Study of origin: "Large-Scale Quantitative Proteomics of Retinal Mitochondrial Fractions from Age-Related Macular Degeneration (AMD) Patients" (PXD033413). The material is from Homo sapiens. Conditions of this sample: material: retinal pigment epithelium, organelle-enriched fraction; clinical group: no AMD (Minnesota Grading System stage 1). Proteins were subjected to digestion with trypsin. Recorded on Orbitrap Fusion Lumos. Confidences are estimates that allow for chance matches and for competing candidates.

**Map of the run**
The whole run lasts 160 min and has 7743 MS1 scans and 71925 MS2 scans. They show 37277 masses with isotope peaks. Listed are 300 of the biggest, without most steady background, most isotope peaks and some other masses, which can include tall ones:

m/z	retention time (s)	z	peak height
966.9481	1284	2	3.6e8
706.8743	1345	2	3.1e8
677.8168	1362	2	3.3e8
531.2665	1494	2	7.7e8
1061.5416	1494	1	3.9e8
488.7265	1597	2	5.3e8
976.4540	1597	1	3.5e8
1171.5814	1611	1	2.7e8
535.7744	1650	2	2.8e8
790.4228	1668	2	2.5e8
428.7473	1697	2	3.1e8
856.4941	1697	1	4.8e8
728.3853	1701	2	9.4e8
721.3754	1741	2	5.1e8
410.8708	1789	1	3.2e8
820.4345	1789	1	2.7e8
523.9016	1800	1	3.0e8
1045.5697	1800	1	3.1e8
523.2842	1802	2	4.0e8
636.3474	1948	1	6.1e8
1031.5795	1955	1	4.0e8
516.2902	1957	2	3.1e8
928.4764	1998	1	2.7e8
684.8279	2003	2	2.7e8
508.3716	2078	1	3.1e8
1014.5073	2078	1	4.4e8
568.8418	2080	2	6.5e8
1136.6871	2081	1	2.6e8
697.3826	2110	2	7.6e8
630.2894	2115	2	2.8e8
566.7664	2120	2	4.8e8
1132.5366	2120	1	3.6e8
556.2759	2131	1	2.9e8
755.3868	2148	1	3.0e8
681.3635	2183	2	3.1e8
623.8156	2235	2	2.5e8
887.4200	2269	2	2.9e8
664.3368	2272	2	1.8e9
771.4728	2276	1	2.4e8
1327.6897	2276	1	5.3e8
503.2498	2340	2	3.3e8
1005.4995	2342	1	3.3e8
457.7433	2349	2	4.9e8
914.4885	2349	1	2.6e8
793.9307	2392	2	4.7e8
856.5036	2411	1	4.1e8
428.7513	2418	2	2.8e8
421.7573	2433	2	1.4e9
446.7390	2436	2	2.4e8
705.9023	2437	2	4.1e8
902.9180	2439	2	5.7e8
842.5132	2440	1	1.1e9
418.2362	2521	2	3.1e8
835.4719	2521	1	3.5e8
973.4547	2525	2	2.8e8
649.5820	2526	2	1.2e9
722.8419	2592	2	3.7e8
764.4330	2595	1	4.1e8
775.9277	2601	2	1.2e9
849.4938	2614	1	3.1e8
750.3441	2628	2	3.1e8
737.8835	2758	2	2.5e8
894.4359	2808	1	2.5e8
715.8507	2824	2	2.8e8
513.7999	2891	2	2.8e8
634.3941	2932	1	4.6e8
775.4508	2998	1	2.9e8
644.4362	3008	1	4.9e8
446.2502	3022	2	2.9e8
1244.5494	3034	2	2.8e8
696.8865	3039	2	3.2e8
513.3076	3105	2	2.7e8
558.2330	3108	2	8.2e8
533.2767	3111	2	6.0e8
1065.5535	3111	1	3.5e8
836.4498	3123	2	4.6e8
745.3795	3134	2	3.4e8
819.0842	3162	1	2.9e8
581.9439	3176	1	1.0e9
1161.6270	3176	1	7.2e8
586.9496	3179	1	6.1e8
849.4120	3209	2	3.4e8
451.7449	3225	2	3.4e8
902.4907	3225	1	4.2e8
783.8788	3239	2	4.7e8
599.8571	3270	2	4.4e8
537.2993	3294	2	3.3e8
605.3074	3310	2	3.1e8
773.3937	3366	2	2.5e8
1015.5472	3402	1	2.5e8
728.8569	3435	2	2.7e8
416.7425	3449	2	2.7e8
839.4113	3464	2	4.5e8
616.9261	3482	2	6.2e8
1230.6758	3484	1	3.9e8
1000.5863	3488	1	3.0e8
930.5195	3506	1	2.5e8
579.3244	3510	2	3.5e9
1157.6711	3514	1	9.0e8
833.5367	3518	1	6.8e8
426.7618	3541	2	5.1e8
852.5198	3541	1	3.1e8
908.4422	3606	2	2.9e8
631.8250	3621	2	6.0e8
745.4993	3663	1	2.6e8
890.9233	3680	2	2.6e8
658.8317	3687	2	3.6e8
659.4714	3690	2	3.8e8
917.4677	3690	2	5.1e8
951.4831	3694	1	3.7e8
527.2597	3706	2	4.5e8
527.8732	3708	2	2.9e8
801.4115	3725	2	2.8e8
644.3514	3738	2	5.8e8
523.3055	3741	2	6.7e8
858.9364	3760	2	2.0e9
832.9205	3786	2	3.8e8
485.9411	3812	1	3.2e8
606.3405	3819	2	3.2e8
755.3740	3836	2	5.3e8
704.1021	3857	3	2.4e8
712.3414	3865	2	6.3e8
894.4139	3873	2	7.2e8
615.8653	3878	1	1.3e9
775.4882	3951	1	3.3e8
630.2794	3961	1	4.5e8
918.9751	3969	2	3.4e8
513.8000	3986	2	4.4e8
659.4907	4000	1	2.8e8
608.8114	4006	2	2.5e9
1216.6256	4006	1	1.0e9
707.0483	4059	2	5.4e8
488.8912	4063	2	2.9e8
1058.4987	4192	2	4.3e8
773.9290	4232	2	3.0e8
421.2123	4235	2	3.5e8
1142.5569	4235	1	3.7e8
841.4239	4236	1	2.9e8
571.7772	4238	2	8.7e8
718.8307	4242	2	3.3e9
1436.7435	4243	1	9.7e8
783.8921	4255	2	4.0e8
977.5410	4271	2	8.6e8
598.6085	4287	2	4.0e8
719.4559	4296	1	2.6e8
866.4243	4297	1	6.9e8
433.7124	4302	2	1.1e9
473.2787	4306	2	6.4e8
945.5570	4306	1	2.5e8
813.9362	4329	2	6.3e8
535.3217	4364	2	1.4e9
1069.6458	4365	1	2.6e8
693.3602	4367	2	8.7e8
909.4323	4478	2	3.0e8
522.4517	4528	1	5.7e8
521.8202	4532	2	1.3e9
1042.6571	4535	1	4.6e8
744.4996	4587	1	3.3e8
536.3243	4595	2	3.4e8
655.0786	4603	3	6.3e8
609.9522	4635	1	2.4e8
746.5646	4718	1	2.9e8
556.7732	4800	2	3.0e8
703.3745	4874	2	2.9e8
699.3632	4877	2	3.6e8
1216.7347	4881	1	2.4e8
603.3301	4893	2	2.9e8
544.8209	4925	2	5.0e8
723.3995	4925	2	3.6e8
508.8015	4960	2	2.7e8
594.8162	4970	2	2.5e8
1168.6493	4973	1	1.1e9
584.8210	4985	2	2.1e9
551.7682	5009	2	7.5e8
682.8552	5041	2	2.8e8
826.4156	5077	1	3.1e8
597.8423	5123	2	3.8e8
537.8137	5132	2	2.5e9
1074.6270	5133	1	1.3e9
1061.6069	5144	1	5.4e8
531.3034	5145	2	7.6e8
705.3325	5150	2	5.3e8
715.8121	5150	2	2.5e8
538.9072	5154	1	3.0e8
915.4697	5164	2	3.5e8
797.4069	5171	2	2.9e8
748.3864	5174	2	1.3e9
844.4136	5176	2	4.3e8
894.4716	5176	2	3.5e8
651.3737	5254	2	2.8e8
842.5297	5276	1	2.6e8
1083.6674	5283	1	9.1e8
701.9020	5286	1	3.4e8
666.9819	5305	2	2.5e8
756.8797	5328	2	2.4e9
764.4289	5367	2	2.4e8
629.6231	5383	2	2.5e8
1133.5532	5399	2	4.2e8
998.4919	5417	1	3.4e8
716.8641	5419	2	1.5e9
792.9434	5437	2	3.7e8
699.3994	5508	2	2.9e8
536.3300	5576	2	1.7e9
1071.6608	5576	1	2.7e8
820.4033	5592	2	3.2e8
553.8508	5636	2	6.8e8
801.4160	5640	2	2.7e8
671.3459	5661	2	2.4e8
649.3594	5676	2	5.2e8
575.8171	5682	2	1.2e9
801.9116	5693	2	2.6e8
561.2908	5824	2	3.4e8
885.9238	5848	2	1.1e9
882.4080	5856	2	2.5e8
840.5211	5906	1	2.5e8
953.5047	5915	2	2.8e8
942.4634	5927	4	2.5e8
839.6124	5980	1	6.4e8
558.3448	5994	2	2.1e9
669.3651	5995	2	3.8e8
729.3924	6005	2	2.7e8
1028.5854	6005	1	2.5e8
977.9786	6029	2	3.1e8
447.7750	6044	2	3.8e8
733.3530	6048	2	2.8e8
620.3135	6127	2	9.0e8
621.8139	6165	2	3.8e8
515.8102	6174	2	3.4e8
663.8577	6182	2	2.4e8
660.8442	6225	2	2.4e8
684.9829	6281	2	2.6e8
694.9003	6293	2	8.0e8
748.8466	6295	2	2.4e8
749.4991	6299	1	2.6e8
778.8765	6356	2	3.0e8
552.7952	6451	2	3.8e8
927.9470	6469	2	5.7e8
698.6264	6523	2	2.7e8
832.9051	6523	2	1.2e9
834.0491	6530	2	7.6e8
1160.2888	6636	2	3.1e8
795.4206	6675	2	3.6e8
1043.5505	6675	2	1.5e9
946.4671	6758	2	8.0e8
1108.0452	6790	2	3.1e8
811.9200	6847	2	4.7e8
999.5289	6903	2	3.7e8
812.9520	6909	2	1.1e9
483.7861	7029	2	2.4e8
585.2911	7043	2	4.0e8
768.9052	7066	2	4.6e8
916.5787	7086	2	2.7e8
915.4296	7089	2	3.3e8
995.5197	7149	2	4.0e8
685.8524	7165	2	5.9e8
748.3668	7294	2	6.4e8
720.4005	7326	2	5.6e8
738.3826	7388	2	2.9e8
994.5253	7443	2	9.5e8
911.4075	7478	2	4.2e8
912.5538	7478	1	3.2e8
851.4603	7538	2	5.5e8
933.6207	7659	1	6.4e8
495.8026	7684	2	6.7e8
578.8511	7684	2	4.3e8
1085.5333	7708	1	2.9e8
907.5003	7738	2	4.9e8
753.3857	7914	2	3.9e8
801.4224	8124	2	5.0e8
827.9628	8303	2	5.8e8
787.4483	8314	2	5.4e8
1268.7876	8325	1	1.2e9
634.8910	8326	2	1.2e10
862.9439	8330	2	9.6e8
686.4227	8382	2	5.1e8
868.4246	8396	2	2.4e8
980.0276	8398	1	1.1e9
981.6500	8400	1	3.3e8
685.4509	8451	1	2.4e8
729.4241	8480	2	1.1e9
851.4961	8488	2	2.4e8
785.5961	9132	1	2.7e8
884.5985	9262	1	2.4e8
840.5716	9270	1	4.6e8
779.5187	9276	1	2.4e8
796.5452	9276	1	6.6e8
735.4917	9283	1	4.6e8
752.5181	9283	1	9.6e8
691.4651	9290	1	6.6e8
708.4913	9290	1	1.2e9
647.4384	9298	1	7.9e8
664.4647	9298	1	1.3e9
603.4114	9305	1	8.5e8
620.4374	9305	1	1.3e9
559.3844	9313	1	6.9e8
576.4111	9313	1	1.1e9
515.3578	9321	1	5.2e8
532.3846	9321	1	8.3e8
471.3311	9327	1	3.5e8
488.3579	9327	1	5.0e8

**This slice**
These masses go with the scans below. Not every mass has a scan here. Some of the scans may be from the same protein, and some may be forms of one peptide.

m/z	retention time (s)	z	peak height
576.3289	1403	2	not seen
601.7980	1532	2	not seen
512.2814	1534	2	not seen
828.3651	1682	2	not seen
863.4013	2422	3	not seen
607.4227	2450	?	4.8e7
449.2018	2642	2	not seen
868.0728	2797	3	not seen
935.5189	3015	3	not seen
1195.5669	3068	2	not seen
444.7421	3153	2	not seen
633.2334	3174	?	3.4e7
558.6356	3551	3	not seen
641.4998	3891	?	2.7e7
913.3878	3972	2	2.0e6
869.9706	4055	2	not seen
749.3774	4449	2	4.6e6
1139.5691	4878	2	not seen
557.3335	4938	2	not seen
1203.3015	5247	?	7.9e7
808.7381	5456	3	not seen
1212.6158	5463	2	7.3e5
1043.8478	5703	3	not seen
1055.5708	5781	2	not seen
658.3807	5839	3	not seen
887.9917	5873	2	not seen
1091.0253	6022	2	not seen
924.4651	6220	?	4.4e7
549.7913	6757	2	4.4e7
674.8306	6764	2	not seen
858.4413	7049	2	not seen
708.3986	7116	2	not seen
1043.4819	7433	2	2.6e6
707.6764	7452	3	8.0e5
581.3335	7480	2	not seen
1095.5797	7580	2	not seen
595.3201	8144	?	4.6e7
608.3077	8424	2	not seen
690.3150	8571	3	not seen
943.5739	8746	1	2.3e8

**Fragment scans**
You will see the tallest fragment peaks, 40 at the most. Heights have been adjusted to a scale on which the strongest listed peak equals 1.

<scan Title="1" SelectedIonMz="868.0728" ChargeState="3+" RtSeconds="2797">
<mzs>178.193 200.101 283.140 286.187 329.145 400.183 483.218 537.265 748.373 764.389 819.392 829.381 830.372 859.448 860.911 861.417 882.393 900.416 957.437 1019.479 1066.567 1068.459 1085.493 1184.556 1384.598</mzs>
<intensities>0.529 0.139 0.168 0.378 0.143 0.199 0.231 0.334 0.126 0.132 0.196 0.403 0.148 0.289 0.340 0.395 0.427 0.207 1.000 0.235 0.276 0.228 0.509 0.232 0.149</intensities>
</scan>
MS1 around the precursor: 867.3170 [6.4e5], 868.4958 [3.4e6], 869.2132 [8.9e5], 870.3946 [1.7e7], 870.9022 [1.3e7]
Putative peptide: AQEAPGQAEPPAAAEVQGAGNENEPR[Methyl]
Estimated confidence: speculative
Close rivals: none close
Assigned peaks: 286.19: y2, 829.38: y7, 900.42: y8, 957.44: y9, 1085.49: y10, 1184.56: y11, 860.91: y17^2+, 200.10: b2, 329.15: b3, 400.18: b4, 882.39: b9, 1068.46: y10-17, 283.14: int(PGQ), 483.22: int(PGQAE), 537.27: int(PPAAAE), 861.42: y17^2+ iso1

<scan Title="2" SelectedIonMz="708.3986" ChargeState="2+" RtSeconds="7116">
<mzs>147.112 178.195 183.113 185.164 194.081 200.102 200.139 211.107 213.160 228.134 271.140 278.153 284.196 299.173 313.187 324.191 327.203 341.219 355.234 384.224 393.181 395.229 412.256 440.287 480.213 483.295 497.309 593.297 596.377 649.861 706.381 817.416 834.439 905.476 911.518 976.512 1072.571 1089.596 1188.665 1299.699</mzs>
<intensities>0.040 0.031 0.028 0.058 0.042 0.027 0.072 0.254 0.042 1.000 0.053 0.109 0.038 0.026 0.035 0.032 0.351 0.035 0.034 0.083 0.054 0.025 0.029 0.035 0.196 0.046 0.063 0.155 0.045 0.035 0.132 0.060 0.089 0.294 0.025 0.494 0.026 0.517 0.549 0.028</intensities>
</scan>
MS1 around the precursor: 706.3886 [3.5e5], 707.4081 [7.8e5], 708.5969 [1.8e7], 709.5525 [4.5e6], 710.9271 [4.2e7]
Putative peptide: VQVLAAQLLSDMK
Estimated confidence: firm
Close rivals: none close
Assigned peaks: 147.11: y1, 278.15: y2, 393.18: y3, 480.21: y4, 593.30: y5, 706.38: y6, 834.44: y7, 905.48: y8, 976.51: y9, 1089.60: y10, 1188.67: y11, 228.13: b2, 327.20: b3, 440.29: b4, 817.42: y7-17, 1072.57: y10-17, 1299.70: y12-17, 649.86: y12-18^2+, 211.11: b2-17, 200.14: a2, 185.16: int(VL-28), 200.10: int(AQ), 213.16: int(VL), 271.14: int(AAQ), 284.20: int(VLA), 313.19: int(AQL), 341.22: int(QVL), 355.23: int(QLL), 384.22: int(LAAQ), 412.26: int(QVLA)

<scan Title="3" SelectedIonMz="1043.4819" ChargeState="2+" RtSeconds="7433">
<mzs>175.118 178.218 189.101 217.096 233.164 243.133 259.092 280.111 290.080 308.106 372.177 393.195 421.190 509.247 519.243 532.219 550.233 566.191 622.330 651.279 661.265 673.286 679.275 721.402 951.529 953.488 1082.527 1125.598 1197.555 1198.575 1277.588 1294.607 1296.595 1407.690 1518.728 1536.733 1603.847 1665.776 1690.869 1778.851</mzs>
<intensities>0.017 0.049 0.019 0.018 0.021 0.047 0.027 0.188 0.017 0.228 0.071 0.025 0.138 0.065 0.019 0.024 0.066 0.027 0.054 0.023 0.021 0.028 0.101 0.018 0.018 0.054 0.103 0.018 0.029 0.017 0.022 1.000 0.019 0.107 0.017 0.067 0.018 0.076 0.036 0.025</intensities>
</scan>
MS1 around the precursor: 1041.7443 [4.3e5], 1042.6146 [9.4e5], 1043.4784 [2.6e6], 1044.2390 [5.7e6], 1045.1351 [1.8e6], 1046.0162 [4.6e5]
Putative peptide: C[Carbamidomethyl]FIEEIPDETMVIGNYR
Estimated confidence: firm
Close rivals: none close
Assigned peaks: 175.12: y1, 509.25: y4, 622.33: y5, 721.40: y6, 953.49: y8, 1082.53: y9, 1197.56: y10, 1294.61: y11, 1407.69: y12, 1536.73: y13, 1665.78: y14, 1778.85: y15, 308.11: b2, 421.19: b3, 550.23: b4, 679.28: b5, 1277.59: y11-17, 1518.73: y13-18, 532.22: b4-18, 661.27: b5-18, 280.11: a2, 393.20: a3, 651.28: a5, 243.13: int(IE), 259.09: int(EE), 372.18: int(IEE), 519.24: int(FIEE), 673.29: int(PDETMV)

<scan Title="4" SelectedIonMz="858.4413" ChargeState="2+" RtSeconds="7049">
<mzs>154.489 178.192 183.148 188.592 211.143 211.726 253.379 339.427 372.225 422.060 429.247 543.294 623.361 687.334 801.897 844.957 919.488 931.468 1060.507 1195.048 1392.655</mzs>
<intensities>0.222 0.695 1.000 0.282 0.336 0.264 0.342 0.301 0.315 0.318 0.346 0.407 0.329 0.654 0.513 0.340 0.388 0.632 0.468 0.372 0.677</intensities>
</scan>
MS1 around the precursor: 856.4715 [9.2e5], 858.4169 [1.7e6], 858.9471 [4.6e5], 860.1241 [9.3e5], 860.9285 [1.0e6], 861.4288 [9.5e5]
Putative peptide: LPLGGFAELMGSNGPQK
Estimated confidence: firm
Close rivals: none close
Assigned peaks: 372.23: y3, 429.25: y4, 543.29: y5, 687.33: y7, 931.47: y9, 1060.51: y10, 1392.66: y14, 801.90: y16^2+, 211.14: b2, 183.15: a2

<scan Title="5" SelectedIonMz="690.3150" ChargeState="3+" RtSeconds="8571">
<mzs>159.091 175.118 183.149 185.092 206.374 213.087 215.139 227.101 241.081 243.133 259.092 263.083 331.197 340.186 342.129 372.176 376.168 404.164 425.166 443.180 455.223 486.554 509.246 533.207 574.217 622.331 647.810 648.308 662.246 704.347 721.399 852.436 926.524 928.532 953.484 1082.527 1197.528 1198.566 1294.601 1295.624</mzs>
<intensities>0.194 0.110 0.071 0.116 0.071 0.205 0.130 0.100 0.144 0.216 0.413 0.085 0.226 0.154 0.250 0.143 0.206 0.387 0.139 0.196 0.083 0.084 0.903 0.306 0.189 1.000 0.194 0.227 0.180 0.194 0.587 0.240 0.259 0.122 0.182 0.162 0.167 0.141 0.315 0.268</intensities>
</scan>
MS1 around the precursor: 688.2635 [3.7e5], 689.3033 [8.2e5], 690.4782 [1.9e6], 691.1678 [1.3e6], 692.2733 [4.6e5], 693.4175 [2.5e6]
Relative to scan 3, this peptide measures about 17.03 Da lighter. Recurring here: scan 3's y1, y4, y5, y6, y8, y9 and y11. Shifted by that mass: scan 3's b3 to 404.16, b4 to 533.21, b5 to 662.25.
Putative peptide: C[Pyro-carbamidomethyl]FIEEIPDETMVIGNYR
Estimated confidence: fair
Close rivals: none close
Assigned peaks: 175.12: y1, 509.25: y4, 622.33: y5, 721.40: y6, 852.44: y7, 953.48: y8, 1082.53: y9, 1294.60: y11, 647.81: y11^2+, 704.35: y12^2+, 404.16: b3, 533.21: b4, 662.25: b5, 263.08: a2, 376.17: a3, 185.09: int(PD-28), 213.09: int(PD), 215.14: int(IE-28), 241.08: int(EE-18), 243.13: int(IE), 259.09: int(EE), 340.19: int(EIP), 342.13: int(PDE), 372.18: int(IEE), 443.18: int(PDET), 574.22: int(PDETM), 648.31: y11^2+ iso1

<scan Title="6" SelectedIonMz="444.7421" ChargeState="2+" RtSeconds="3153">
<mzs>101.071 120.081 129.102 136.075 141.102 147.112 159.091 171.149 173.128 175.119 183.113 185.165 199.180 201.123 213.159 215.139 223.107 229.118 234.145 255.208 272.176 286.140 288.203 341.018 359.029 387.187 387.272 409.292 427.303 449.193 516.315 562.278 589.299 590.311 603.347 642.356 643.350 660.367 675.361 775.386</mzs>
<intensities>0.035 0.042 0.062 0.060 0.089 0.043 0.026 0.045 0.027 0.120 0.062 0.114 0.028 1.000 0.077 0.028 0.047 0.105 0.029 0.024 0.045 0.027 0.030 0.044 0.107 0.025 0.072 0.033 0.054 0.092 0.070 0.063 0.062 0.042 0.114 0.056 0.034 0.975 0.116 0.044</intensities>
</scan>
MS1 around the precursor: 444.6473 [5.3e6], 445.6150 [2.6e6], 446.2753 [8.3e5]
Putative peptide: DLGSELVR
Estimated confidence: firm
Close rivals: none close
Assigned peaks: 175.12: y1, 387.27: y3, 516.32: y4, 603.35: y5, 660.37: y6, 229.12: b2, 286.14: b3, 642.36: y6-18, 201.12: a2, 185.17: int(LV-28), 213.16: int(LV), 387.19: int(LGSE)

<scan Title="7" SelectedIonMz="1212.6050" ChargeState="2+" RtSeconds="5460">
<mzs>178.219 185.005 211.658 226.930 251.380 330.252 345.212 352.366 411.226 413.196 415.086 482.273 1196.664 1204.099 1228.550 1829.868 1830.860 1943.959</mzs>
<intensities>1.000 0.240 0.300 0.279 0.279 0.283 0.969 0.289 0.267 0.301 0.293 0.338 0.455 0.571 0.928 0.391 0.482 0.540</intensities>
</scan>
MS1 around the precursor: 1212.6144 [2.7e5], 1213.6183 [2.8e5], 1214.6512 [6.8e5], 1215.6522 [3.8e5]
Putative peptide: ETSIFSYREDPIVYEIHPTK
Estimated confidence: tentative
Close rivals: none close
Assigned peaks: 345.21: y3, 482.27: y4, 1196.66: y10, 1228.55: b10, 1829.87: b15, 413.20: b4-18, 1204.10: precursor-17^2+, 1830.86: b15 iso1

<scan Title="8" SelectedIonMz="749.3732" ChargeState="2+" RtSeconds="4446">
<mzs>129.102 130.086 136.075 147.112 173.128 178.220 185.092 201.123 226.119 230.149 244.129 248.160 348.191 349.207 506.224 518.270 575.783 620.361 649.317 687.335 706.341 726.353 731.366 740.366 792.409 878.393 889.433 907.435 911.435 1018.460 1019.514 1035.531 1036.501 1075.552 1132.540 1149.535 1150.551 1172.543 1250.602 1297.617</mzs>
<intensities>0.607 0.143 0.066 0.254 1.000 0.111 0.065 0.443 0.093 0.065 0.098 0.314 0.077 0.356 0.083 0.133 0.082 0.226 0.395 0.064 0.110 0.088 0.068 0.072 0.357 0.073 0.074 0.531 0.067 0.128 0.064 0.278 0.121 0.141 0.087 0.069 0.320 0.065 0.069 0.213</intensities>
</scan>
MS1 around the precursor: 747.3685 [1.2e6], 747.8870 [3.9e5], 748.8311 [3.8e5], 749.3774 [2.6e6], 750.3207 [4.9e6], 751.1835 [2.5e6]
Putative peptide: unassigned

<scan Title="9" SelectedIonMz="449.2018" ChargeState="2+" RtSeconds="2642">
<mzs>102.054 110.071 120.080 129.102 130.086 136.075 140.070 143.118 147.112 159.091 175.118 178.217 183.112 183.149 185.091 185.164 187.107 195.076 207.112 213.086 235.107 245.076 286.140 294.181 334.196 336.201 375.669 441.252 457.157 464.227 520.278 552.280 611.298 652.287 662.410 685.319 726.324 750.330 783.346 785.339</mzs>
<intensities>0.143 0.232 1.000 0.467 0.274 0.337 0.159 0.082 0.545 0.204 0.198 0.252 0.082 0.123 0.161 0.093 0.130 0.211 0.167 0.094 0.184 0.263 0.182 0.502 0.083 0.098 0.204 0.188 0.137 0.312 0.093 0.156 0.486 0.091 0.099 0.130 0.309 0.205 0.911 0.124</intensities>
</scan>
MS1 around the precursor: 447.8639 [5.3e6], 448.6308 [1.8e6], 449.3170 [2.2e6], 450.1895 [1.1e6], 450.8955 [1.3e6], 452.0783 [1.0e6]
Putative peptide: ET[Dehydrated]DEFFK
Estimated confidence: tentative
Close rivals: E[Dehydrated]TDEFFK - speculative
Assigned peaks (best match): 147.11: y1, 294.18: y2, 441.25: y3, 685.32: y5, 213.09: b2, 457.16: b4, 129.10: y1-18, 130.09: y1-17, 552.28: y4-18, 195.08: b2-18, 102.05: a1, 185.09: a2, 120.08: imm(F)

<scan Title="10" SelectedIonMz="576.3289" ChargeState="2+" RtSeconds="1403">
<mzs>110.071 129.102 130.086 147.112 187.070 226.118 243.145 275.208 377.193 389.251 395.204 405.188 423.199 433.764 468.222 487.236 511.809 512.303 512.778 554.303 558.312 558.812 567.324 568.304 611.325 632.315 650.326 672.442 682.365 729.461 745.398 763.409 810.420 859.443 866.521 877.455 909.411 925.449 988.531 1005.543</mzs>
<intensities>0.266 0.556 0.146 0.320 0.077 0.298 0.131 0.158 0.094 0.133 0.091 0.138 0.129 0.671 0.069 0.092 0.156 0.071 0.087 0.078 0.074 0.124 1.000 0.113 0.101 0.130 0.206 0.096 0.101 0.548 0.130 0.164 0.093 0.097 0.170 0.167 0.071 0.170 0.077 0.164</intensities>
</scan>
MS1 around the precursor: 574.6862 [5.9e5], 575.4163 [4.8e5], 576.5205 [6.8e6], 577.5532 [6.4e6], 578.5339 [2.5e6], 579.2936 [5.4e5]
Putative peptide: EGVHGGLINKK
Estimated confidence: firm
Close rivals: none close
Assigned peaks: 147.11: y1, 275.21: y2, 389.25: y3, 672.44: y6, 729.46: y7, 866.52: y8, 433.76: y8^2+, 511.81: y10^2+, 187.07: b2, 423.20: b4, 650.33: b7, 763.41: b8, 877.46: b9, 1005.54: b10, 129.10: y1-18, 130.09: y1-17, 405.19: b4-18, 632.32: b7-18, 745.40: b8-18, 859.44: b9-18, 395.20: a4, 567.32: precursor-18^2+, 243.15: int(NK), 110.07: imm(H)

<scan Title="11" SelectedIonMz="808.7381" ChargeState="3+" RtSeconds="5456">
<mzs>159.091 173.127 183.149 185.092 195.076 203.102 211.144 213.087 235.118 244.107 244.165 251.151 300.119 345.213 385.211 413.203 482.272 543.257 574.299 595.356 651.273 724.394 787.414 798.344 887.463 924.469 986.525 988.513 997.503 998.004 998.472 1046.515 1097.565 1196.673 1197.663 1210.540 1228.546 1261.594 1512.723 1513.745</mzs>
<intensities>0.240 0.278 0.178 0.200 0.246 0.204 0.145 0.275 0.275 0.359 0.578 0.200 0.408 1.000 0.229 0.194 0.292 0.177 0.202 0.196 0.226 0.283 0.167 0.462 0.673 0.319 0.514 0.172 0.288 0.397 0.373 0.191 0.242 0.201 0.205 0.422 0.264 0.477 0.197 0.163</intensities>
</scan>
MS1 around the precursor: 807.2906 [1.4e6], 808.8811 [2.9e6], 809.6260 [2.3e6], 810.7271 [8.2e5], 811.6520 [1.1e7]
Putative peptide: ETSIFSYREDPIVYEIHPTK
Estimated confidence: good
Close rivals: none close
Assigned peaks: 345.21: y3, 482.27: y4, 595.36: y5, 724.39: y6, 887.46: y7, 986.53: y8, 1196.67: y10, 997.50: y16^2+, 1097.57: y18^2+, 1228.55: b10, 213.09: b2-18, 300.12: b3-18, 413.20: b4-18, 1210.54: b10-18, 203.10: a2, 183.15: int(PI-28), 211.14: int(PI), 235.12: int(HP), 251.15: int(IH), 543.26: int(YEIH), 998.00: y16^2+ iso1
Further peaks fit a co-eluting peptide: WGLGGTC[Carbamidomethyl]VNVGC[Carbamidomethyl]IPK, 2+, precursor 809.40. Ions: 244.11: b2, 244.17: y2, 574.30: y5, 787.41: y7, 1046.52: y9, 1261.59: y12

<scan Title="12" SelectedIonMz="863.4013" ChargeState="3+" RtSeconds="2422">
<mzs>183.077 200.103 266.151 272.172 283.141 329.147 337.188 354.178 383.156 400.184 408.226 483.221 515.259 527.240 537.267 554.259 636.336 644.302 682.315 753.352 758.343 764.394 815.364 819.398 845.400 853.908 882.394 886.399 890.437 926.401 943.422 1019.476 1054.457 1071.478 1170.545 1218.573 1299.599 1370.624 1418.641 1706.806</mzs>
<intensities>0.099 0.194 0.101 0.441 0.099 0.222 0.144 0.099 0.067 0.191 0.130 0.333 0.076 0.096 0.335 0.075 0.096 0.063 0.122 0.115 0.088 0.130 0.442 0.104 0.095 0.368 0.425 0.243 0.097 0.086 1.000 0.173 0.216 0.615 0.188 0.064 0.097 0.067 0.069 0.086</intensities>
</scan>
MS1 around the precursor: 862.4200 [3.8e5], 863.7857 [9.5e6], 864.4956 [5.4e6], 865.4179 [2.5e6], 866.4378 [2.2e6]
Putative peptide: AQEAPGQAEPPAAAEVQGAGNENEPR
Estimated confidence: firm
Close rivals: none close
Assigned peaks: 272.17: y2, 515.26: y4, 644.30: y5, 758.34: y6, 815.36: y7, 886.40: y8, 943.42: y9, 1071.48: y10, 1170.55: y11, 1299.60: y12, 1370.62: y13, 1706.81: y17, 853.91: y17^2+, 200.10: b2, 329.15: b3, 400.18: b4, 554.26: b6, 682.32: b7, 753.35: b8, 882.39: b9, 1218.57: b13, 1418.64: b15, 926.40: y9-17, 1054.46: y10-17, 527.24: y10-18^2+, 845.40: y17-17^2+, 183.08: b2-17, 383.16: b4-17, 266.15: int(PPA), 283.14: int(PGQ), 337.19: int(PPAA), 354.18: int(APGQ), 408.23: int(PPAAA), 483.22: int(PGQAE), 537.27: int(PPAAAE)

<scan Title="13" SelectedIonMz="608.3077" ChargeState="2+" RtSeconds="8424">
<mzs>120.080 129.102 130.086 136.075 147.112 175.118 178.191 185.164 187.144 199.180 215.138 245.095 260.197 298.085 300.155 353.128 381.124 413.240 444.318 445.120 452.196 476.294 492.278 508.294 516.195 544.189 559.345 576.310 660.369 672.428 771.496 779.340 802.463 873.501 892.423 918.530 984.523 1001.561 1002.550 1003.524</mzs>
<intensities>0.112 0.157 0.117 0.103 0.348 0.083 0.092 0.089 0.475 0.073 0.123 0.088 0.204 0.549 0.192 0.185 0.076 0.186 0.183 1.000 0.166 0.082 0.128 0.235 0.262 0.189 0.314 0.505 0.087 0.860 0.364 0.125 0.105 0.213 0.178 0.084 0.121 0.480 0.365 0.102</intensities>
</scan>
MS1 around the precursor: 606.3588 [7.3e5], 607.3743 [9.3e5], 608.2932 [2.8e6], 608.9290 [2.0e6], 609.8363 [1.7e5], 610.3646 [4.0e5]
Putative peptide: C[Pyro-carbamidomethyl]GPM[Oxidation]VLDALIK
Estimated confidence: fair
Close rivals: none close
Assigned peaks: 147.11: y1, 260.20: y2, 444.32: y4, 559.35: y5, 672.43: y6, 771.50: y7, 918.53: y8, 508.29: y9^2+, 298.09: b3, 445.12: b4, 544.19: b5, 129.10: y1-18, 130.09: y1-17, 476.29: y9-64^2+, 381.12: b4-64, 779.34: b8-64, 892.42: b9-64, 516.20: a5, 576.31: precursor-64^2+, 245.10: int(PM[Oxidation]), 300.16: int(LDA), 413.24: int(LDAL)

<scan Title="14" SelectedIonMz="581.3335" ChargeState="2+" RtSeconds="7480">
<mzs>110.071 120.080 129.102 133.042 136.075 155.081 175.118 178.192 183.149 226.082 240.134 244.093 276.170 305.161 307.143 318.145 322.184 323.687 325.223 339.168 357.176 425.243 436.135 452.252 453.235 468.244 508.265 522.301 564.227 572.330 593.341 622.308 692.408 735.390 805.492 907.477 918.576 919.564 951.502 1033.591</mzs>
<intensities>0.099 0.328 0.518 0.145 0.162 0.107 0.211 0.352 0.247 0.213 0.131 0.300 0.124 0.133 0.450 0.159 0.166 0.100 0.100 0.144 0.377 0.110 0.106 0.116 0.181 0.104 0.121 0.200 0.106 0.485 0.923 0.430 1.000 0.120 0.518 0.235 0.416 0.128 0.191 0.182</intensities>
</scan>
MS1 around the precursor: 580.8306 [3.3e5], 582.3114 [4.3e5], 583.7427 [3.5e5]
Putative peptide: QDLLVASLFR
Estimated confidence: firm
Close rivals: none close
Assigned peaks: 175.12: y1, 322.18: y2, 522.30: y4, 593.34: y5, 692.41: y6, 805.49: y7, 918.58: y8, 1033.59: y9, 244.09: b2, 357.18: b3, 305.16: y2-17, 226.08: b2-18, 339.17: b3-18, 452.25: b4-18, 453.24: b4-17, 572.33: precursor-18^2+, 120.08: imm(F)
Further peaks fit a co-eluting peptide: FKPGYLEATLNWFR, 3+, precursor 581.31. Ions: 276.17: b2, 508.27: y3, 622.31: y4, 735.39: y5, 907.48: y7

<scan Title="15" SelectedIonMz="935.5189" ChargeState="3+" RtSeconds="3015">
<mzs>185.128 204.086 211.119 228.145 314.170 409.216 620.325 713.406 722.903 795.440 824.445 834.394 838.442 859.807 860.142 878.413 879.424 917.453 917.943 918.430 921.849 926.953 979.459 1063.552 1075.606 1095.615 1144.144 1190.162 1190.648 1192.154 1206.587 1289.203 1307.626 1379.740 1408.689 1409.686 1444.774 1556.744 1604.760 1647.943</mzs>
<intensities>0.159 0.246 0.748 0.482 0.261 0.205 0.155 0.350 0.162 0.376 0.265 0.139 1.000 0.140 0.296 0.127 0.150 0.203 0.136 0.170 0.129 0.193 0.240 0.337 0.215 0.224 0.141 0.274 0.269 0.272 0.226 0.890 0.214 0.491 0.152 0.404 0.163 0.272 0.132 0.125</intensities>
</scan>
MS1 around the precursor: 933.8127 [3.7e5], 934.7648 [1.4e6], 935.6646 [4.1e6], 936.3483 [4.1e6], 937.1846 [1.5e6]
Putative peptide: ARPPPPPPPPAPPRPPPAAPSPPAAPGPR
Estimated confidence: tentative
Close rivals: none close
Assigned peaks: 1379.74: y15, 1192.15: y25^2+, 1289.20: y27^2+, 859.81: y27^3+, 228.15: b2, 713.41: b7, 1075.61: b11, 1190.16: b25^2+, 409.22: y4-17, 211.12: b2-17, 860.14: y27^3+ iso1
Further peaks fit a co-eluting peptide: IAEFTTNLTEEEEKSK, 2+, precursor 934.96. Ions: 185.13: b2, 314.17: b3, 620.33: y5, 878.41: y7, 979.46: y8, 1206.59: y10, 1307.63: y11

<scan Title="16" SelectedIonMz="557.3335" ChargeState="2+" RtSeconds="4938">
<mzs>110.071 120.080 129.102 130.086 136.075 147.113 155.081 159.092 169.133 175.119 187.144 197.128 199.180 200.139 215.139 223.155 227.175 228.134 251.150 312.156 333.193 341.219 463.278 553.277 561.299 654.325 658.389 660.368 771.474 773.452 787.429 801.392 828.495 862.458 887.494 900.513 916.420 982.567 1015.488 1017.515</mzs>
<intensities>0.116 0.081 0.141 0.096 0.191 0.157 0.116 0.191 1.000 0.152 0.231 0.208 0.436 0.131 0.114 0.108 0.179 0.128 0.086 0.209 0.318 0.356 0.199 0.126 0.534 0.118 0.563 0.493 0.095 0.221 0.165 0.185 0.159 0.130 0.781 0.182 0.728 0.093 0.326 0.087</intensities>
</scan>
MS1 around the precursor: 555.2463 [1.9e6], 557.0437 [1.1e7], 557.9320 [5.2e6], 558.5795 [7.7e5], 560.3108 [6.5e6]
Putative peptide: LINLVGESLR
Estimated confidence: firm
Close rivals: none close
Assigned peaks: 175.12: y1, 561.30: y5, 660.37: y6, 773.45: y7, 887.49: y8, 227.18: b2, 341.22: b3, 982.57: y9-18, 199.18: a2
Further peaks fit a co-eluting peptide: PVDFTGYWK, 2+, precursor 556.77. Ions: 147.11: y1, 197.13: b2, 312.16: b3, 333.19: y2, 553.28: y4, 654.33: y5, 801.39: y6, 916.42: y7, 1015.49: y8

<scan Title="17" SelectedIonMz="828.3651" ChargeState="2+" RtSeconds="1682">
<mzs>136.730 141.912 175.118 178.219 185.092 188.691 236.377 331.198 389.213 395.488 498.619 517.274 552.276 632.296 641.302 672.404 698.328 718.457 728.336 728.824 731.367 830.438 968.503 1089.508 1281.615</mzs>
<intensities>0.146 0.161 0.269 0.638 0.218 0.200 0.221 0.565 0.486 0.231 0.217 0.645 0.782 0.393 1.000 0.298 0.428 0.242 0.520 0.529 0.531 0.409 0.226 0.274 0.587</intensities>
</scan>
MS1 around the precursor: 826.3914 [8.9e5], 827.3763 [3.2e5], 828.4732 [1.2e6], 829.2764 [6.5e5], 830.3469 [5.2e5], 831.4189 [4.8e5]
Putative peptide: MENPGC[Carbamidomethyl]HVVDASPSR
Estimated confidence: firm
Close rivals: none close
Assigned peaks: 175.12: y1, 517.27: y5, 632.30: y6, 731.37: y7, 830.44: y8, 1281.62: y12, 641.30: y12^2+, 698.33: y13^2+, 185.09: int(SP)

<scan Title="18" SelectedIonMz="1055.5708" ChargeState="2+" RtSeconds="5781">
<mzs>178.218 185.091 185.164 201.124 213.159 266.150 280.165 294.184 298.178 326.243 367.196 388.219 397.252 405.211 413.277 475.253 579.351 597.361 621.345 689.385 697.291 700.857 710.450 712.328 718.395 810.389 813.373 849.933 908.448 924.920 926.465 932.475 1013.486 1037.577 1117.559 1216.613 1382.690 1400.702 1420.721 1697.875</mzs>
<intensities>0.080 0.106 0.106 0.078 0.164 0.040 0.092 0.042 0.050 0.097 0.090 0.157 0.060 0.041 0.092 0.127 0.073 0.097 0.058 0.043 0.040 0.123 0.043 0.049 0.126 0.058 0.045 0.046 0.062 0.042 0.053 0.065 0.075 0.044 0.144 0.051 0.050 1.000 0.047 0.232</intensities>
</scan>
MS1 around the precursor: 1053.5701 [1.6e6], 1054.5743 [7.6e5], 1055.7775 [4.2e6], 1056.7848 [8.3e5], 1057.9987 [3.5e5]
Putative peptide: VLLSPSIPSVGQDQTLSPGSK
Estimated confidence: firm
Close rivals: none close
Assigned peaks: 388.22: y4, 475.25: y5, 689.39: y7, 932.48: y9, 1117.56: y11, 1216.61: y12, 1400.70: y14, 700.86: y14^2+, 1697.88: y17, 213.16: b2, 326.24: b3, 413.28: b4, 597.36: b6, 710.45: b7, 1382.69: y14-18, 579.35: b6-18, 185.16: a2, 185.09: int(SP), 201.12: int(LS), 280.17: int(LSP-18), 298.18: int(LSP)

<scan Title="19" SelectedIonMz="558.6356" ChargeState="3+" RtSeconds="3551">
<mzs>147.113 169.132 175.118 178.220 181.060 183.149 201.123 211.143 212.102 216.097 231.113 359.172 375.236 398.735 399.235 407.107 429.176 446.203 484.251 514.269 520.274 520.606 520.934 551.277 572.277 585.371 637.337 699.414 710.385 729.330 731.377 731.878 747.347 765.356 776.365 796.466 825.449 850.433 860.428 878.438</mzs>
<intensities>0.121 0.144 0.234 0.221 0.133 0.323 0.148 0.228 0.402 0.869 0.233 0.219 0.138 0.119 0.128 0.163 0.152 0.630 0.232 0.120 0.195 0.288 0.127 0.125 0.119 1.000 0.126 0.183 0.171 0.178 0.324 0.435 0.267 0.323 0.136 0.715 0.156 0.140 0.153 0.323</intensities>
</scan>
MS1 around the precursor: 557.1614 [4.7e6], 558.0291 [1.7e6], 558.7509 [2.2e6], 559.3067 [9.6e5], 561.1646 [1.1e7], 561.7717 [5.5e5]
Putative peptide: ATHPPSSSLPNPLLSR
Estimated confidence: good
Close rivals: none close
Assigned peaks: 175.12: y1, 375.24: y3, 585.37: y5, 699.41: y6, 796.47: y7, 398.74: y7^2+, 765.36: b8, 878.44: b9, 747.35: b8-18, 860.43: b9-18

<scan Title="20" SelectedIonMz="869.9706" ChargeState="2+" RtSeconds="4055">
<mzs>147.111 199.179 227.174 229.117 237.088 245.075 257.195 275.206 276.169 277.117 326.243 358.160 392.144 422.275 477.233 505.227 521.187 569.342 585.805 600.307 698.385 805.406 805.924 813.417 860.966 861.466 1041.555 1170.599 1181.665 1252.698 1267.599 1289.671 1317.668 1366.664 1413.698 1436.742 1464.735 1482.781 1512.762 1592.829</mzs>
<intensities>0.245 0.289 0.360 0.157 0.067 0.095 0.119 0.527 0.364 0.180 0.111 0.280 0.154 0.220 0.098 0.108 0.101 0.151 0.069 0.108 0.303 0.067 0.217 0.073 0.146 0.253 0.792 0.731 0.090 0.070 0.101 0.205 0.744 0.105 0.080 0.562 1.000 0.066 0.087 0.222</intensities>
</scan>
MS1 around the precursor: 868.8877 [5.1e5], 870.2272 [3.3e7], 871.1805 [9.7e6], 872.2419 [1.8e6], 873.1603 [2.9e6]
Putative peptide: LLVVDRETDEFFKK
Estimated confidence: firm
Close rivals: none close
Assigned peaks: 147.11: y1, 275.21: y2, 422.28: y3, 569.34: y4, 698.39: y5, 813.42: y6, 600.31: y9^2+, 1413.70: y11, 1512.76: y12, 227.17: b2, 326.24: b3, 1041.56: b9, 1170.60: b10, 585.81: b10^2+, 1317.67: b11, 1464.74: b12, 1592.83: b13, 257.20: y2-18, 199.18: a2, 1289.67: a11, 1436.74: a12, 860.97: precursor-18^2+, 861.47: precursor-17^2+, 245.08: int(DE), 276.17: int(FK), 277.12: int(EF), 392.14: int(DEF)

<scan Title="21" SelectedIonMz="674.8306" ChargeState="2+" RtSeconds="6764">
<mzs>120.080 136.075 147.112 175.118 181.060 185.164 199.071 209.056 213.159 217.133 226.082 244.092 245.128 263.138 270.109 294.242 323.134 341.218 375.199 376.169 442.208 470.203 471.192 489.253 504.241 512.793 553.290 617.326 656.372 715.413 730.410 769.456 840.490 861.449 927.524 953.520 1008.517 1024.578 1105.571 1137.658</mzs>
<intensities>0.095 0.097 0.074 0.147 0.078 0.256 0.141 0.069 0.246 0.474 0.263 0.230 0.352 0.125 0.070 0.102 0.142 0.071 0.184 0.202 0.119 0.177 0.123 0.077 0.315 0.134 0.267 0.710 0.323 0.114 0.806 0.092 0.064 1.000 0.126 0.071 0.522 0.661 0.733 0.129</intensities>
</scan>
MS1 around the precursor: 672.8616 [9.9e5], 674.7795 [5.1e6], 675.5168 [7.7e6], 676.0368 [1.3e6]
Putative peptide: ENPFMLLEAER
Estimated confidence: firm
Close rivals: none close
Assigned peaks: 175.12: y1, 375.20: y3, 504.24: y4, 617.33: y5, 730.41: y6, 861.45: y7, 1008.52: y8, 1105.57: y9, 553.29: y9^2+, 244.09: b2, 226.08: b2-18, 323.13: b3-18, 470.20: b4-18, 471.19: b4-17, 217.13: int(PF-28), 245.13: int(PF), 376.17: int(PFM), 489.25: int(PFML), 120.08: imm(F)

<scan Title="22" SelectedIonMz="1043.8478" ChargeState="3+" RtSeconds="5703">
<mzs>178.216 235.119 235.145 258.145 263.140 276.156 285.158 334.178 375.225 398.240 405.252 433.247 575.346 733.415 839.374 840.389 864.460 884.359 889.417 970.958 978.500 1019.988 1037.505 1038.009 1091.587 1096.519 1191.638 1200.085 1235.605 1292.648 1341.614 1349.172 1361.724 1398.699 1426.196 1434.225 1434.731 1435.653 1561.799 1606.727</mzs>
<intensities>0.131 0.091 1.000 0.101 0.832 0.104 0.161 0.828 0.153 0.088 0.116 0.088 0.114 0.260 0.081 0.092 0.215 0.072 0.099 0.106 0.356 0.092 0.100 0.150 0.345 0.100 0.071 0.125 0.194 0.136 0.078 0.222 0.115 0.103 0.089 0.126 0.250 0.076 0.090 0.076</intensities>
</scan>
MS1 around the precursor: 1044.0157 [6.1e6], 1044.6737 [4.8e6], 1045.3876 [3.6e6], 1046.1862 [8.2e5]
Putative peptide: YVAVNLATSHPHYDEAGNVLNMGTSIVEK
Estimated confidence: firm
Close rivals: none close
Assigned peaks: 276.16: y2, 375.23: y3, 575.35: y5, 733.42: y7, 864.46: y8, 978.50: y9, 1091.59: y10, 1361.72: y13, 1561.80: y15, 1037.51: y19^2+, 1200.09: y22^2+, 1235.61: y23^2+, 1349.17: y25^2+, 1398.70: y26^2+, 1434.23: y27^2+, 263.14: b2, 334.18: b3, 433.25: b4, 1019.99: b19^2+, 258.15: y2-18, 840.39: b15-18^2+, 235.15: a2, 405.25: a4, 235.12: int(HP), 285.16: int(AVN), 1038.01: y19^2+ iso1, 1434.73: y27^2+ iso1

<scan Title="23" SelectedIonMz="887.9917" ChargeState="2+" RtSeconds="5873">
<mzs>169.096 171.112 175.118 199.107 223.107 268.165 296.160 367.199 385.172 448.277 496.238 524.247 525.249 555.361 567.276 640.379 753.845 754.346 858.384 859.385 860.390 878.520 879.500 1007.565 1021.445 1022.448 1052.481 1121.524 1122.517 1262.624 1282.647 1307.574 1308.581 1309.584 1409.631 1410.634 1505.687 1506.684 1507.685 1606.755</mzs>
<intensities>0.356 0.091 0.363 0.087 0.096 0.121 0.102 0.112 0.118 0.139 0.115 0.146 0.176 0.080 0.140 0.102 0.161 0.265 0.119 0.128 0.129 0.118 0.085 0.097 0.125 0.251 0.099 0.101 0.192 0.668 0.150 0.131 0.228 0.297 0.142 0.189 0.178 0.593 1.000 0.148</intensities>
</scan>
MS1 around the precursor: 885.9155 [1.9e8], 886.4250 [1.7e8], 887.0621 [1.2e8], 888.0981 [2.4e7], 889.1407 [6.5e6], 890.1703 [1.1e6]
Putative peptide: [Glu->pyro-Glu]-EALAEAALESPRPALVR
Estimated confidence: tentative
Close rivals: none close
Assigned peaks: 175.12: y1, 555.36: y5, 448.28: y8^2+, 640.38: y12^2+, 296.16: b3, 367.20: b4, 496.24: b5, 567.28: b6, 878.52: y8-17, 1007.57: y9-17, 268.17: a3

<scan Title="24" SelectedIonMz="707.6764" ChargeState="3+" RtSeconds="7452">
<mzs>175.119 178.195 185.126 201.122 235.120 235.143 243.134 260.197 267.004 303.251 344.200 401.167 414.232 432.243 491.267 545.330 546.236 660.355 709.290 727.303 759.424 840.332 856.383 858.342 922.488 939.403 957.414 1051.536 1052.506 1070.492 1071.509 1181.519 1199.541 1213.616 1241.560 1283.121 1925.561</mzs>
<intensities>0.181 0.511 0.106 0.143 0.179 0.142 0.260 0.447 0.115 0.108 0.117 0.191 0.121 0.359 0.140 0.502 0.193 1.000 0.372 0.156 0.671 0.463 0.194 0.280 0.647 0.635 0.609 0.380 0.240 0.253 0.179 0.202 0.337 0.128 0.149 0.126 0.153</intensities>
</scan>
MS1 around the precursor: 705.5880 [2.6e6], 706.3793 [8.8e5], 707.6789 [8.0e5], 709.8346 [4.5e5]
Putative peptide: EAEPHYMVLEYVDLGDLK
Estimated confidence: firm
Close rivals: none close
Assigned peaks: 260.20: y2, 432.24: y4, 545.33: y5, 660.36: y6, 759.42: y7, 922.49: y8, 1051.54: y9, 727.30: b6, 858.34: b7, 957.41: b8, 1070.49: b9, 1199.54: b10, 414.23: y4-18, 546.24: b5-18, 709.29: b6-18, 840.33: b7-18, 939.40: b8-18, 1181.52: b10-18, 235.12: int(PH), 243.13: int(LE), 344.20: int(MVL), 401.17: int(DLGD)

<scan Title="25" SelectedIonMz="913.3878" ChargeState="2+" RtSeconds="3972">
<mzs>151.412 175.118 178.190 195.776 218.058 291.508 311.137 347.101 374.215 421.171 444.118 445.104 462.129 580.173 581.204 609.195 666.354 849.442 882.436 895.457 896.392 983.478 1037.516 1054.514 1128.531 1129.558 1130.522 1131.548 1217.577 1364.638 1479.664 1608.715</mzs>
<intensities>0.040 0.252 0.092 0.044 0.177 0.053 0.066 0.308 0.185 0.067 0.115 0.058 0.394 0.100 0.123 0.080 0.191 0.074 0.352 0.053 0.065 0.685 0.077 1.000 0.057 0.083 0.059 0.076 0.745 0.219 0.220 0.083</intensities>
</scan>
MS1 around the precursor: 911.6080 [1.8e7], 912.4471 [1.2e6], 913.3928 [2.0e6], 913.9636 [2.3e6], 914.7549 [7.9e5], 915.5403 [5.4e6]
Putative peptide: C[Carbamidomethyl]GEDFYATSETNYIR
Estimated confidence: firm
Close rivals: none close
Assigned peaks: 175.12: y1, 666.35: y5, 882.44: y7, 983.48: y8, 1054.51: y9, 1217.58: y10, 1364.64: y11, 1479.66: y12, 1608.72: y13, 218.06: b2, 347.10: b3, 462.13: b4, 609.20: b5, 444.12: b4-18, 581.20: a5, 311.14: int(FY)

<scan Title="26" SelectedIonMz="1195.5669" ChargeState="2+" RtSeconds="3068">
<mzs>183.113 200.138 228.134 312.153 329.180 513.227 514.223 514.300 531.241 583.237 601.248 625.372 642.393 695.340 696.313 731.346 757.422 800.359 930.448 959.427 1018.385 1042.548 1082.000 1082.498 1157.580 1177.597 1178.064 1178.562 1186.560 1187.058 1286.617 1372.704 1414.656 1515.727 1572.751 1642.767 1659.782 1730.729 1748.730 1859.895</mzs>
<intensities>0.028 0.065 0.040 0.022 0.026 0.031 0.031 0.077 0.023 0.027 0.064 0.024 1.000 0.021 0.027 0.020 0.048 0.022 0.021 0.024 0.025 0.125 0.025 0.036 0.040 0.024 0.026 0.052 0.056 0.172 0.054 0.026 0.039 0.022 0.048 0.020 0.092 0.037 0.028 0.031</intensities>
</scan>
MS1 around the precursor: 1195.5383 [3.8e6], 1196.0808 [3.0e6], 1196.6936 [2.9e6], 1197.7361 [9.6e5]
Putative peptide: QVTSN[Deamidated]SLSGTQEDGLDDPRLEK
Estimated confidence: firm
Close rivals: none close
Assigned peaks: 642.39: y5, 757.42: y6, 1042.55: y9, 1157.58: y10, 1286.62: y11, 1414.66: y12, 1515.73: y13, 1572.75: y14, 1659.78: y15, 1859.90: y17, 930.45: y17^2+, 1082.00: y20^2+, 228.13: b2, 329.18: b3, 531.24: b5, 731.35: b7, 1748.73: b17, 625.37: y5-17, 1642.77: y15-17, 312.15: b3-17, 513.23: b5-18, 601.25: b6-17, 959.43: b10-17, 1730.73: b17-18, 200.14: a2, 1186.56: precursor-18^2+, 1187.06: precursor-17^2+, 1082.50: y20^2+ iso1

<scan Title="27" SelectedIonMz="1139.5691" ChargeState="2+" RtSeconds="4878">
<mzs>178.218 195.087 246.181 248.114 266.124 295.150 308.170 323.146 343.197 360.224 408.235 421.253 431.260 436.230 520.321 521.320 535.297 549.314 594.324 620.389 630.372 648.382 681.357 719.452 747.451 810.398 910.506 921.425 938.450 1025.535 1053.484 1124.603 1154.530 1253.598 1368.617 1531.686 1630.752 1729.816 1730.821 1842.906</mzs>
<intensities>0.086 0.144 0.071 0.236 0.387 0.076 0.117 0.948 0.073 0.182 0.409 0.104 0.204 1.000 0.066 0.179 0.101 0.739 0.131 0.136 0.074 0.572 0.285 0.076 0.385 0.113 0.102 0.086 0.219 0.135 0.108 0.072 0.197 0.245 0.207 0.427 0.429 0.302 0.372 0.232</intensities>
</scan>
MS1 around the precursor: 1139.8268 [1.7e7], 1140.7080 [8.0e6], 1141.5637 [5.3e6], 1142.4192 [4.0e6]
Putative peptide: GAHGIIVVYDVTDQESYANVK
Estimated confidence: firm
Close rivals: none close
Assigned peaks: 246.18: y2, 360.22: y3, 431.26: y4, 594.32: y5, 681.36: y6, 810.40: y7, 938.45: y8, 1053.48: y9, 1154.53: y10, 1253.60: y11, 1368.62: y12, 1531.69: y13, 1630.75: y14, 1729.82: y15, 1842.91: y16, 266.12: b3, 323.15: b4, 436.23: b5, 549.31: b6, 648.38: b7, 747.45: b8, 910.51: b9, 1025.54: b10, 1124.60: b11, 343.20: y3-17, 921.43: y8-17, 248.11: b3-18, 630.37: b7-18, 295.15: a4, 408.24: a5, 521.32: a6, 620.39: a7, 719.45: a8, 195.09: int(HG), 308.17: int(HGI), 421.25: int(HGII), 1730.82: y15 iso1

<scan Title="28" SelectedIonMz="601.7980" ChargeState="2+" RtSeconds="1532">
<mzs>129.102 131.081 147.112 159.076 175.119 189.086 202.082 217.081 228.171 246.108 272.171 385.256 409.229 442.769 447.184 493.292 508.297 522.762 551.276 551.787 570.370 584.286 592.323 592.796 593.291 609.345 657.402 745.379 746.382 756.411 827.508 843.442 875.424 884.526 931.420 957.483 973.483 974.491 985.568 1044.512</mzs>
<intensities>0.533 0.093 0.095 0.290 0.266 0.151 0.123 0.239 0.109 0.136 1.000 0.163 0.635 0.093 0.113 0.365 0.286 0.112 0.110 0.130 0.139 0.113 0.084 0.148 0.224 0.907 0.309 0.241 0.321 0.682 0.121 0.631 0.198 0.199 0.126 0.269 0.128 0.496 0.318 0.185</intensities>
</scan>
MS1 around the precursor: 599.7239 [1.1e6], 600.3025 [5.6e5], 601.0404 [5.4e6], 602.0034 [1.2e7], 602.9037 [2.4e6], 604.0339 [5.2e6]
Putative peptide: TGSNSFTVHPR
Estimated confidence: firm
Close rivals: none close
Assigned peaks: 175.12: y1, 272.17: y2, 409.23: y3, 508.30: y4, 609.35: y5, 756.41: y6, 843.44: y7, 957.48: y8, 1044.51: y9, 522.76: y9^2+, 551.28: y10^2+, 159.08: b2, 246.11: b3, 447.18: b5, 931.42: b9, 592.32: y5-17, 131.08: a2, 592.80: precursor-18^2+, 202.08: int(SN)

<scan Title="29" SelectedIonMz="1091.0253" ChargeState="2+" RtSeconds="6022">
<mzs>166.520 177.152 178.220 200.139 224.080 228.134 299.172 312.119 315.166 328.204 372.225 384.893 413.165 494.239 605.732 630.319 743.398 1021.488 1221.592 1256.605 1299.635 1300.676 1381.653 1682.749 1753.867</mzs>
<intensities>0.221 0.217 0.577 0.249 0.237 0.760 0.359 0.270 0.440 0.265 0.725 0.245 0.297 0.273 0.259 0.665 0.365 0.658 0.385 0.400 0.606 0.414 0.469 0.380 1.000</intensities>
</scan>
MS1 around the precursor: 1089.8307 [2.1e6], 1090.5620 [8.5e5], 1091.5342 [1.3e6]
Putative peptide: NLASLSDVC[Carbamidomethyl]SIDYISGNPQK
Estimated confidence: good
Close rivals: none close
Assigned peaks: 372.23: y3, 630.32: y6, 743.40: y7, 1021.49: y9, 1221.59: y11, 1381.65: y12, 1682.75: y15, 228.13: b2, 299.17: b3, 200.14: a2

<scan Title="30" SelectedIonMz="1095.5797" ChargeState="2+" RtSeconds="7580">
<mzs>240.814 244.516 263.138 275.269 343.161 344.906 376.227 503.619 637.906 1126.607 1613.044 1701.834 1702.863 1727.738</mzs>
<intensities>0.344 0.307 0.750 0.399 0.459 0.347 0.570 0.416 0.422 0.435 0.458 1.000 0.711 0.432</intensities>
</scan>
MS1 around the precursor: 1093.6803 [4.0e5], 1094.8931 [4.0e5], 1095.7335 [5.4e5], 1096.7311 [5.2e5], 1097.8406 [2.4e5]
Putative peptide: YVIIPTTFEPGHTGEFLLR
Estimated confidence: tentative
Close rivals: none close
Assigned peaks: 1126.61: y10, 1701.83: y15, 263.14: b2, 376.23: b3

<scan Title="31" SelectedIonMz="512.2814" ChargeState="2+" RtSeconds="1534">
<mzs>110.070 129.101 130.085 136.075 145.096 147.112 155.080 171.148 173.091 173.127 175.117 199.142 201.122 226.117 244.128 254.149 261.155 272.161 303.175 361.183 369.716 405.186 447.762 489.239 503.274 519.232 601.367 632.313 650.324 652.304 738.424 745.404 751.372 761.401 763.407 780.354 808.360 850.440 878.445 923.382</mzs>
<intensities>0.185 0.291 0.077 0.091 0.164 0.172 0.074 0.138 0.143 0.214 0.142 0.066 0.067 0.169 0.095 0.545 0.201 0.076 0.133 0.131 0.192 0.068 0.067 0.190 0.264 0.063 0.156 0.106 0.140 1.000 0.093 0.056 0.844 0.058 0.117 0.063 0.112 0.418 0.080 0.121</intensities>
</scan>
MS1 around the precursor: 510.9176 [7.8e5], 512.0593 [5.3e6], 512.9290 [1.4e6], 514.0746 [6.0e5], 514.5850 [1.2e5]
Relative to scan 10, the neutral mass is about 128.10 Da lighter. Shared peaks include that scan's b7, b8 and y1. Moved by the same mass, divided by the ion's charge: that scan's y3 to 261.16 (y2 here), y7 to 601.37 (y6 here), y8 to 738.42 (y7 here), y8^2+ to 369.72 (y7^2+ here), y10^2+ to 447.76 (y9^2+ here).
Putative peptide: EGVHGGLINK
Estimated confidence: firm
Close rivals: none close
Assigned peaks: 147.11: y1, 261.16: y2, 601.37: y6, 738.42: y7, 369.72: y7^2+, 447.76: y9^2+, 650.32: b7, 763.41: b8, 129.10: y1-18, 130.09: y1-17, 244.13: y2-17, 405.19: b4-18, 519.23: b6-18, 632.31: b7-18, 745.40: b8-18, 503.27: precursor-18^2+, 110.07: imm(H)
Further peaks fit a co-eluting peptide: ATVVYQGER, 2+, precursor 511.77. Ions: 173.09: b2, 175.12: y1, 272.16: b3, 361.18: y3, 489.24: y4, 652.30: y5, 751.37: y6, 850.44: y7

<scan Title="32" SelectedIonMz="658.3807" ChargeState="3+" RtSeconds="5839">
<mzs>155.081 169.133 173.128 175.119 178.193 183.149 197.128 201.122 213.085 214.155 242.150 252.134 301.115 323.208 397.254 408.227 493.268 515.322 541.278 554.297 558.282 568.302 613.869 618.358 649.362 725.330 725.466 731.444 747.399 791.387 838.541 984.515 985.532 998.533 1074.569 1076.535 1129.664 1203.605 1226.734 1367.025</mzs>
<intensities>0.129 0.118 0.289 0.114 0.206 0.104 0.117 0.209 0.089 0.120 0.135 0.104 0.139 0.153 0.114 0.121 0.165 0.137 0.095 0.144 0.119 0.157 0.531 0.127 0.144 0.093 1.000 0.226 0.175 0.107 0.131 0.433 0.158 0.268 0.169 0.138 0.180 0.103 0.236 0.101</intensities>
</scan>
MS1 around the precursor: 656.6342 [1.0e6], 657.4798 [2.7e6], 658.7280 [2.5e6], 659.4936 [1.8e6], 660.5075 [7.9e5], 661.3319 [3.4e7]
Putative peptide: PGPVGPELPPGHIPIQVIR
Estimated confidence: firm
Close rivals: none close
Assigned peaks: 175.12: y1, 515.32: y4, 725.47: y6, 838.54: y7, 1129.66: y10, 1226.73: y11, 613.87: y11^2+, 155.08: b2, 252.13: b3, 408.23: b5, 747.40: b8, 998.53: b11, 568.30: b12^2+, 169.13: int(PV-28), 197.13: int(PV), 214.16: int(IQ-28), 242.15: int(IQ)

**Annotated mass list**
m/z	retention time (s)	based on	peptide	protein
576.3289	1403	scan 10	EGVHGGLINKK	PFN1
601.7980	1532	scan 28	TGSNSFTVHPR	TPRN
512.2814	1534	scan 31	EGVHGGLINK	PFN1
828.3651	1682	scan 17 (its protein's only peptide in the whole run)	MENPGC[Carbamidomethyl]HVVDASPSR	CMPK2 (rests on one peptide)
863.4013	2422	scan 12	AQEAPGQAEPPAAAEVQGAGNENEPR	NHERF1
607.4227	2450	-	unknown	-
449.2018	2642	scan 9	ET[Dehydrated]DEFFK (site uncertain)	NHERF1
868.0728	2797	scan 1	AQEAPGQAEPPAAAEVQGAGNENEPR[Methyl] (only a guess)	NHERF1, if the peptide is right
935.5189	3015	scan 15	ARPPPPPPPPAPPRPPPAAPSPPAAPGPR (uncertain)	TPRN, if the peptide is right
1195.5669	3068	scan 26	QVTSN[Deamidated]SLSGTQEDGLDDPRLEK	LRPAP1
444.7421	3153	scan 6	DLGSELVR	MET
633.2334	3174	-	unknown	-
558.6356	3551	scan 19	ATHPPSSSLPNPLLSR	CACNB2
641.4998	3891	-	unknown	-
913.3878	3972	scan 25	C[Carbamidomethyl]GEDFYATSETNYIR	BCO1
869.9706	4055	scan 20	LLVVDRETDEFFKK	NHERF1
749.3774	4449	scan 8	unknown	-
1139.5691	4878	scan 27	GAHGIIVVYDVTDQESYANVK	RAB1B
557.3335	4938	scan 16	LINLVGESLR	BAG6
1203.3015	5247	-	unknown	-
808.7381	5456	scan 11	ETSIFSYREDPIVYEIHPTK	MET
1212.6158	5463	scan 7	ETSIFSYREDPIVYEIHPTK (uncertain)	MET, if the peptide is right
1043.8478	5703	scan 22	YVAVNLATSHPHYDEAGNVLNMGTSIVEK	BCO1
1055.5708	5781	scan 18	VLLSPSIPSVGQDQTLSPGSK	TP53BP2
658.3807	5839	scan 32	PGPVGPELPPGHIPIQVIR	BAG3
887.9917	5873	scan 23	[Glu->pyro-Glu]-EALAEAALESPRPALVR (only a guess)	NHERF1, if the peptide is right
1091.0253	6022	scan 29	NLASLSDVC[Carbamidomethyl]SIDYISGNPQK	TDRD7
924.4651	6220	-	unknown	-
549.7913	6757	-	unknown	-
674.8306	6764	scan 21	ENPFMLLEAER	TPRN
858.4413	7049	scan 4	LPLGGFAELMGSNGPQK	WWP1
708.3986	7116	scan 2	VQVLAAQLLSDMK	MEAK7
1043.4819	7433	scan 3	C[Carbamidomethyl]FIEEIPDETMVIGNYR	TMED9 (or a close relative)
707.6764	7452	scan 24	EAEPHYMVLEYVDLGDLK	PTK7
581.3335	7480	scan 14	QDLLVASLFR	RPTOR
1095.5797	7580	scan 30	YVIIPTTFEPGHTGEFLLR (uncertain)	CAPN5, if the peptide is right
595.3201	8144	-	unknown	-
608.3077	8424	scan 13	C[Pyro-carbamidomethyl]GPM[Oxidation]VLDALIK (uncertain)	SDHB, if the peptide is right
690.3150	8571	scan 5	C[Pyro-carbamidomethyl]FIEEIPDETMVIGNYR (uncertain)	TMED9 (or a close relative), if the peptide is right
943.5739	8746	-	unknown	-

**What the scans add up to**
- Scans 6 and 11: 2 peptides of Hepatocyte growth factor receptor (MET, P08581). These scans cover residues 732-751 and 963-970 of its 1390 residues. Scan 7 may belong here too.
- Scans 9, 12 and 20: 3 peptides of Na(+)/H(+) exchange regulatory cofactor NHE-RF1 (NHERF1, O14745). These scans cover residues 113-138 and 228-241 of its 358 residues. Scans 1 and 23 may belong here too.
- Scans 10 and 31: 2 peptides of Profilin-1 (PFN1, P07737). These scans cover residues 117-127 of its 140 residues.
- Scans 21 and 28: 2 peptides of Taperin (TPRN, Q4KMQ1). These scans cover residues 58-68 and 200-210 of its 711 residues. Scan 15 may belong here too.
- Scans 22 and 25: 2 peptides of Beta,beta-carotene 15,15'-dioxygenase (BCO1, Q9HAY6). These scans cover residues 131-145 and 163-191 of its 547 residues.